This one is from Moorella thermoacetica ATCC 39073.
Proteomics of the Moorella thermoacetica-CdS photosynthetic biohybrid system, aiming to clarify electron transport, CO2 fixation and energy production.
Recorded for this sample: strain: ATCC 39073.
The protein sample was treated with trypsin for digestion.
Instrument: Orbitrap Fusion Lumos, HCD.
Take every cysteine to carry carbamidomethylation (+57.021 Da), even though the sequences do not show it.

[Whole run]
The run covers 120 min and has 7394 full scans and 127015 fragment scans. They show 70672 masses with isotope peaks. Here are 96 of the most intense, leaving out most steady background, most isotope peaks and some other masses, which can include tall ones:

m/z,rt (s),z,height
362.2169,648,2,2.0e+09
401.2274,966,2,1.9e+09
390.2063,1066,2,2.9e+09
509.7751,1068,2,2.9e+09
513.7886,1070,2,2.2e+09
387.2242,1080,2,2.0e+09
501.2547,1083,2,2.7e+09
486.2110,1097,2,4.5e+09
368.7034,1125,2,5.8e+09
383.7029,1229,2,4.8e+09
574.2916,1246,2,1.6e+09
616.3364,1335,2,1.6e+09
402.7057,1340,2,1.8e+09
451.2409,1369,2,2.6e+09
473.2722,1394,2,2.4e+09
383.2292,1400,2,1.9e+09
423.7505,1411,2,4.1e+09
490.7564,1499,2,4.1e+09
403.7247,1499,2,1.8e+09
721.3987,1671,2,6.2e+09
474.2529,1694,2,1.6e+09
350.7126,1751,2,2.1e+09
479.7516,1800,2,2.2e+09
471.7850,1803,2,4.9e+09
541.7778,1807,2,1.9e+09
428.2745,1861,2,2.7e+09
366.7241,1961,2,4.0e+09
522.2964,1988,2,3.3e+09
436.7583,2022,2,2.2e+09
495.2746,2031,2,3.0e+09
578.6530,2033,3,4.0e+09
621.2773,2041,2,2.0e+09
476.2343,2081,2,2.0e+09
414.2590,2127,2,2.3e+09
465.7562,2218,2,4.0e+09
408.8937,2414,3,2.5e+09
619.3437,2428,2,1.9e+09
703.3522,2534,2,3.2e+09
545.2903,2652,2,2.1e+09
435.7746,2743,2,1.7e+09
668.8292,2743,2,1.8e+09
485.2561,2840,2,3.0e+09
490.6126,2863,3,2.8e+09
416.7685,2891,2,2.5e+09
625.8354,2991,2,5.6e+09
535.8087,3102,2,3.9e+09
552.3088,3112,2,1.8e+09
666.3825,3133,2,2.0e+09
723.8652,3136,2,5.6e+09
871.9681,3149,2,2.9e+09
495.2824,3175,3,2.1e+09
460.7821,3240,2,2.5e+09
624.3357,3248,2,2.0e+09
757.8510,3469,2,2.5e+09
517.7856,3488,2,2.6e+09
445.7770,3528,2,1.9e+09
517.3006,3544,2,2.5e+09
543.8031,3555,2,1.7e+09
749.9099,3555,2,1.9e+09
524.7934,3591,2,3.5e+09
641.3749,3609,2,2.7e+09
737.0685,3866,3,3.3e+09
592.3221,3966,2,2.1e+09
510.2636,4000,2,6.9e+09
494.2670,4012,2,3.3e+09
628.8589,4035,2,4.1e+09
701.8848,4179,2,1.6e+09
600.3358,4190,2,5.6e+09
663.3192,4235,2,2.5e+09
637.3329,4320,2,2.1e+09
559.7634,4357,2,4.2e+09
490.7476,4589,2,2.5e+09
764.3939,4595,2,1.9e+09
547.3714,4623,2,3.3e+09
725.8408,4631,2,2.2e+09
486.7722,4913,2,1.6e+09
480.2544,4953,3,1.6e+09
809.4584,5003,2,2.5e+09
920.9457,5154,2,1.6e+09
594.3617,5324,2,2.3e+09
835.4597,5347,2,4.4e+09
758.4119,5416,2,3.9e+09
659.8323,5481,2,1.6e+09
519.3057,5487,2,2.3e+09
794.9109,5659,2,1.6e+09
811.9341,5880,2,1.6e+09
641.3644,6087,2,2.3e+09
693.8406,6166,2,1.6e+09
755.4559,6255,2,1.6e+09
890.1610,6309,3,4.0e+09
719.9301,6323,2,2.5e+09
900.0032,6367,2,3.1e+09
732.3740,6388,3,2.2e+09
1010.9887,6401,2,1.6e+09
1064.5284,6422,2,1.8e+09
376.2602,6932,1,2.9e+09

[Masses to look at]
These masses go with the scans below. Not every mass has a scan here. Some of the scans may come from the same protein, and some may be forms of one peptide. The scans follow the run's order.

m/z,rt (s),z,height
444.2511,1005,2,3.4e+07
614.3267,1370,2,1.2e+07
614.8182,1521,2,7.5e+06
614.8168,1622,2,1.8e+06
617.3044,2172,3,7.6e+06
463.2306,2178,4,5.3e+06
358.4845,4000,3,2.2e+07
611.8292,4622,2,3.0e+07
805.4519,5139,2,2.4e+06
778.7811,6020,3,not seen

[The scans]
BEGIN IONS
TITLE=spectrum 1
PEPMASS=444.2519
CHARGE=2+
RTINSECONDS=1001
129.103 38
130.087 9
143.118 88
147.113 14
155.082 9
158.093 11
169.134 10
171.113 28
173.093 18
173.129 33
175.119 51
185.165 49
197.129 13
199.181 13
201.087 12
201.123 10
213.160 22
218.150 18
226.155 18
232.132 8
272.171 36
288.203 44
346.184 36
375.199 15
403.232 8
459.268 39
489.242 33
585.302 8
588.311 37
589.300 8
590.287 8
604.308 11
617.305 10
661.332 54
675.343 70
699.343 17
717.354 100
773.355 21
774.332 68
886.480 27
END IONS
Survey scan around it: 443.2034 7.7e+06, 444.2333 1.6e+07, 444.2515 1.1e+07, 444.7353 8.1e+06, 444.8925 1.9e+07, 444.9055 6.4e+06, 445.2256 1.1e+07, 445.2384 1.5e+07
Ranked matches:
1. IVANSDIR - very strong, 99%
Protein: DUF881 domain-containing protein (Moth_2249, Q2RGA3)
Annotation:
y1: 175.12
y2: 288.20
y3: 403.23
y5: 604.31
y6: 675.34
b2: 213.16
y1-NH3: 158.09
a2: 185.17
Probably mixed in: AVEELGNR/2 at m/z 444.23, with b2 171.11, y3 346.18, y4 459.27, y5 588.31, y6 717.35

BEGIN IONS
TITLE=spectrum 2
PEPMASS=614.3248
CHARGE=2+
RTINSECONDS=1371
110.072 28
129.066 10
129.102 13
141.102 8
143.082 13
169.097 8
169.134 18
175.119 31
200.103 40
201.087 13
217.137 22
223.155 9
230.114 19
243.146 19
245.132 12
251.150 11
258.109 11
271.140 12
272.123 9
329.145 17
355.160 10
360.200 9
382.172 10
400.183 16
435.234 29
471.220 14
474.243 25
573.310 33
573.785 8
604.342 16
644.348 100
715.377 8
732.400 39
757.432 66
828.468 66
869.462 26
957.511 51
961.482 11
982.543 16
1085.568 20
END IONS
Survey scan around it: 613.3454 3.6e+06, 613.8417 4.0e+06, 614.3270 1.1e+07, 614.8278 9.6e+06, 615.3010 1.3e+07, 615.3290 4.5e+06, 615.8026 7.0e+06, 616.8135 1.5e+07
Ranked matches:
1. AAGAEAIAVNGQR - very strong, 99%
Protein: DUF881 domain-containing protein (Moth_2249, Q2RGA3)
Annotation:
y1: 175.12
y3: 360.20
y4: 474.24
y5: 573.31
y6: 644.35
y7: 757.43
y8: 828.47
y9: 957.51
y11: 1085.57
b2: 143.08
b3: 200.10
b4: 271.14
b5: 400.18
b6: 471.22
b5-H2O: 382.17
a4: 243.15
internal AG: 129.07
internal AE: 201.09
internal GAE: 258.11
internal AEA: 272.12
internal AGAE: 329.15

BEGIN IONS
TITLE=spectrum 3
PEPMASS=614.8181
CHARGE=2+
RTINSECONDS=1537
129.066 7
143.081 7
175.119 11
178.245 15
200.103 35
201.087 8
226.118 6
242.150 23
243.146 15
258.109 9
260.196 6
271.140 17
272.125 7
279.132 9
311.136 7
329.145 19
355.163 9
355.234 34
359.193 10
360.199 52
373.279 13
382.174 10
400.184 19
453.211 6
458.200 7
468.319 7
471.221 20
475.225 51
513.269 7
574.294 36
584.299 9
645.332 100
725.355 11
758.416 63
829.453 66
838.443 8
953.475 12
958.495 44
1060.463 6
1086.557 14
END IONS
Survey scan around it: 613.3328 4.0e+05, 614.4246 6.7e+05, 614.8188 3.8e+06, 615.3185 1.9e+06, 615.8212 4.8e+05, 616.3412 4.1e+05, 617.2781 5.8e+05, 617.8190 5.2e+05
Compared with scan 2, this peptide measures about 0.99 Da heavier. The peaks in common include that scan's b2, b3, b4, b5, b6, y1 and y3. Moved by the same mass: scan 2's y4 to 475.23, y5 to 574.29, y6 to 645.33, y7 to 758.42, y8 to 829.45.
Ranked matches:
1. AAGAEAIAVN[Deamidated]GQR - very strong, 98%
Protein: DUF881 domain-containing protein (Moth_2249, Q2RGA3)
Annotation:
y1: 175.12
y3: 360.20
y4: 475.23
y5: 574.29
y6: 645.33
y7: 758.42
y8: 829.45
y9: 958.50
y11: 1086.56
b2: 143.08
b3: 200.10
b4: 271.14
b5: 400.18
b6: 471.22
b7: 584.30
y4-NH3: 458.20
b5-H2O: 382.17
b6-H2O: 453.21
a4: 243.15
internal AG: 129.07
internal AE: 201.09
internal GAE: 258.11
internal AEA: 272.13
internal AGAE: 329.15
internal AIAV: 355.23

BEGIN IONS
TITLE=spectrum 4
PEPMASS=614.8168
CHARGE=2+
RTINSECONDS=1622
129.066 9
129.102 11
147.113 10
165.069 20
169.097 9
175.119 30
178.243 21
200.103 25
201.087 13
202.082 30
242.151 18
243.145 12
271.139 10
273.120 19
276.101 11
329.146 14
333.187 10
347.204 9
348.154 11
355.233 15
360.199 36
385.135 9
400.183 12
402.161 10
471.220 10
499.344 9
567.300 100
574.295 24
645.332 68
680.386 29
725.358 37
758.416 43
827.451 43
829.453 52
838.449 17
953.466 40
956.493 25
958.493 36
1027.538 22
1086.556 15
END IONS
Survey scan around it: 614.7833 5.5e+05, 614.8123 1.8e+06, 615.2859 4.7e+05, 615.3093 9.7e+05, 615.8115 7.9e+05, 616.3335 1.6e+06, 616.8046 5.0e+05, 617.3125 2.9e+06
The same precursor as scan 3. Recurring here: scan 3's y1, y3, y5, y6, y7, y8, y9 and y11.
Ranked matches:
1. AAGAEAIAVN[Deamidated]GQR - very strong, 98%
Protein: DUF881 domain-containing protein (Moth_2249, Q2RGA3)
Annotation:
y1: 175.12
y3: 360.20
y5: 574.30
y6: 645.33
y7: 758.42
y8: 829.45
y9: 958.49
y11: 1086.56
b3: 200.10
b4: 271.14
b5: 400.18
b6: 471.22
a4: 243.15
internal AGAE: 329.15
internal AIAV: 355.23

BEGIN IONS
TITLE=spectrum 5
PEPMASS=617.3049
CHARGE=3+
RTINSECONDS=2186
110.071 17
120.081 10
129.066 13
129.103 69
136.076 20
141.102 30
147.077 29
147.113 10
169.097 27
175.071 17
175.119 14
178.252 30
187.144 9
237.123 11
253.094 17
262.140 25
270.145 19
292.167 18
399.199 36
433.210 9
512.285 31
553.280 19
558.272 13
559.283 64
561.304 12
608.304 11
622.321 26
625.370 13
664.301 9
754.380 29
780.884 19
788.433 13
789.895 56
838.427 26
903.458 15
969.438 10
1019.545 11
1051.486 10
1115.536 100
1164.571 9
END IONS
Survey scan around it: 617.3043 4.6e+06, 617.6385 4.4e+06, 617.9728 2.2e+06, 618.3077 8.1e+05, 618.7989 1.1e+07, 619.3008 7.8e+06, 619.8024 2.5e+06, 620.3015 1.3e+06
Ranked matches:
1. SSPATYKPDDYIIHDK - very strong, 99%
Protein: DUF881 domain-containing protein (Moth_2249, Q2RGA3)
Annotation:
y1: 147.11
y2: 262.14
y3: 399.20
y4: 512.29
y5: 625.37
y6: 788.43
y7: 903.46
y9: 1115.54
y9^2: 558.27
y10^2: 622.32
y12^2: 754.38
y13^2: 789.90
y14^2: 838.43
y14^3: 559.28
b2: 175.07
y1-H2O: 129.10
y13-H2O^2: 780.88
a2: 147.08
internal PA-CO: 141.10
internal PA: 169.10
internal HD: 253.09
internal PAT: 270.15
internal YK: 292.17
internal PATY: 433.21
internal PATYK: 561.30
H immonium: 110.07
Y immonium: 136.08

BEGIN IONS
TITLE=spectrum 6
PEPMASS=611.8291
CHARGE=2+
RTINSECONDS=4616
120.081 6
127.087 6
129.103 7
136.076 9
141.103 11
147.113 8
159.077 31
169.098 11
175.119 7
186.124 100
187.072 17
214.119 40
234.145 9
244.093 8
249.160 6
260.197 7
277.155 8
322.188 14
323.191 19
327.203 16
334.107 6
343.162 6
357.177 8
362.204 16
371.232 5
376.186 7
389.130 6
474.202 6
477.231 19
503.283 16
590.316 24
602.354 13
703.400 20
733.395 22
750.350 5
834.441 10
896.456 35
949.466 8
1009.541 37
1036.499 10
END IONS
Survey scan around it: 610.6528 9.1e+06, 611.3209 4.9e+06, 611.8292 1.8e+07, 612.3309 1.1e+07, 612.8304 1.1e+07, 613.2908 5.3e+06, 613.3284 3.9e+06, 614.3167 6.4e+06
Ranked matches:
1. NVLYMVNELK - very strong, 99%
Protein: DUF881 domain-containing protein (Moth_2249, Q2RGA3)
Annotation:
y1: 147.11
y2: 260.20
y4: 503.28
y5: 602.35
y6: 733.40
y7: 896.46
y8: 1009.54
b2: 214.12
b3: 327.20
y1-H2O: 129.10
y3-H2O: 371.23
a2: 186.12
internal NE: 244.09
internal LY-CO: 249.16
internal LY: 277.16
internal VNE: 343.16
internal NEL: 357.18
internal MVNE: 474.20
Y immonium: 136.08

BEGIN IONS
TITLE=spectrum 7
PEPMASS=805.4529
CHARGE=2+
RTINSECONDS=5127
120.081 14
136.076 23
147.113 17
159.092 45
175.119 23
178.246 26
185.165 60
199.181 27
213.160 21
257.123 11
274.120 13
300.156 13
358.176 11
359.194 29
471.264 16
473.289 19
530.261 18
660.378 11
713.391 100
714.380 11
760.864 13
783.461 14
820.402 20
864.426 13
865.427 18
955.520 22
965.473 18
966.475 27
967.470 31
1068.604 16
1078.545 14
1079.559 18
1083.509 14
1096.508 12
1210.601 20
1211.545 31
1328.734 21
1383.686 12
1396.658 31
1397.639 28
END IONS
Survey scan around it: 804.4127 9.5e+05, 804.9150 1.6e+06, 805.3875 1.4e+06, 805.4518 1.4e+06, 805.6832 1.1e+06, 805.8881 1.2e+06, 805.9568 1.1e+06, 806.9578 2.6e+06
Ranked matches:
1. LAPPYIIQAIGNPDK - very strong, 99%
Protein: DUF881 domain-containing protein (Moth_2249, Q2RGA3)
Annotation:
y1: 147.11
y3: 359.19
y5: 530.26
y7: 714.38
y9: 955.52
y10: 1068.60
y12: 1328.73
y13^2: 713.39
internal PPY: 358.18
internal PPYI: 471.26
Y immonium: 136.08
Probably mixed in: LVWDEFCTNNLAK/2 at m/z 805.38, with b2 213.16, y7 820.40, y8 967.47, y9 1096.51, y10 1211.55

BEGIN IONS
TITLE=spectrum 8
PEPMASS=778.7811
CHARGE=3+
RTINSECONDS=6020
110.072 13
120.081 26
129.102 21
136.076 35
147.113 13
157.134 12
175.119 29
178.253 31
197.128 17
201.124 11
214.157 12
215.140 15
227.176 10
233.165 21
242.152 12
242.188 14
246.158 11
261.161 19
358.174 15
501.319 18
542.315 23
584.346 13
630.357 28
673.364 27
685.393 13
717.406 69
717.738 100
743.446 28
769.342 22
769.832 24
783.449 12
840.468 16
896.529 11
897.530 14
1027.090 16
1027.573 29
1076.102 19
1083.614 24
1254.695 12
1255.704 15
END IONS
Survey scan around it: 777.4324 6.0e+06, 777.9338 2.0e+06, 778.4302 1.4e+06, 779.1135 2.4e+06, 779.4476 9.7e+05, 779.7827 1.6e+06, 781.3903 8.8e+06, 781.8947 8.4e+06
Ranked matches:
1. LAPPYIIQAIGNPDKLEAAALR - strong, 90%
Protein: DUF881 domain-containing protein (Moth_2249, Q2RGA3)
Annotation:
y1: 175.12
y5: 501.32
y6: 630.36
y7: 743.45
y10: 1083.61
y10^2: 542.32
y12: 1254.70
y16^2: 840.47
y19^2: 1027.09
y20^3: 717.41
b8: 896.53
a2: 157.13
internal AIG: 242.15
internal PPYII: 584.35
Y immonium: 136.08
y20^3 M+1: 717.74
y12 M+1: 1255.70

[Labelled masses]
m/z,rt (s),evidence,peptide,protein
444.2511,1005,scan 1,IVANSDIR,DUF881 domain-containing protein (Q2RGA3)
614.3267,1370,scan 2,AAGAEAIAVNGQR,DUF881 domain-containing protein (Q2RGA3)
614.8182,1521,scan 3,AAGAEAIAVN[Deamidated]GQR,DUF881 domain-containing protein (Q2RGA3)
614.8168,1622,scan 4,AAGAEAIAVN[Deamidated]GQR,DUF881 domain-containing protein (Q2RGA3)
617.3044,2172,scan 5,SSPATYKPDDYIIHDK,DUF881 domain-containing protein (Q2RGA3)
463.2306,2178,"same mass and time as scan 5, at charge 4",SSPATYKPDDYIIHDK,DUF881 domain-containing protein (Q2RGA3)
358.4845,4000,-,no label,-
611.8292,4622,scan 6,NVLYMVNELK,DUF881 domain-containing protein (Q2RGA3)
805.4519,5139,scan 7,LAPPYIIQAIGNPDK,DUF881 domain-containing protein (Q2RGA3)
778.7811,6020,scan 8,LAPPYIIQAIGNPDKLEAAALR,DUF881 domain-containing protein (Q2RGA3)

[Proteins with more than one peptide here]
- Scans 1, 2, 3, 4, 5, 6, 7 and 8: 6 peptides of DUF881 domain-containing protein (Moth_2249, Q2RGA3). These scans cover residues 119-165 and 178-199 of its 244 residues.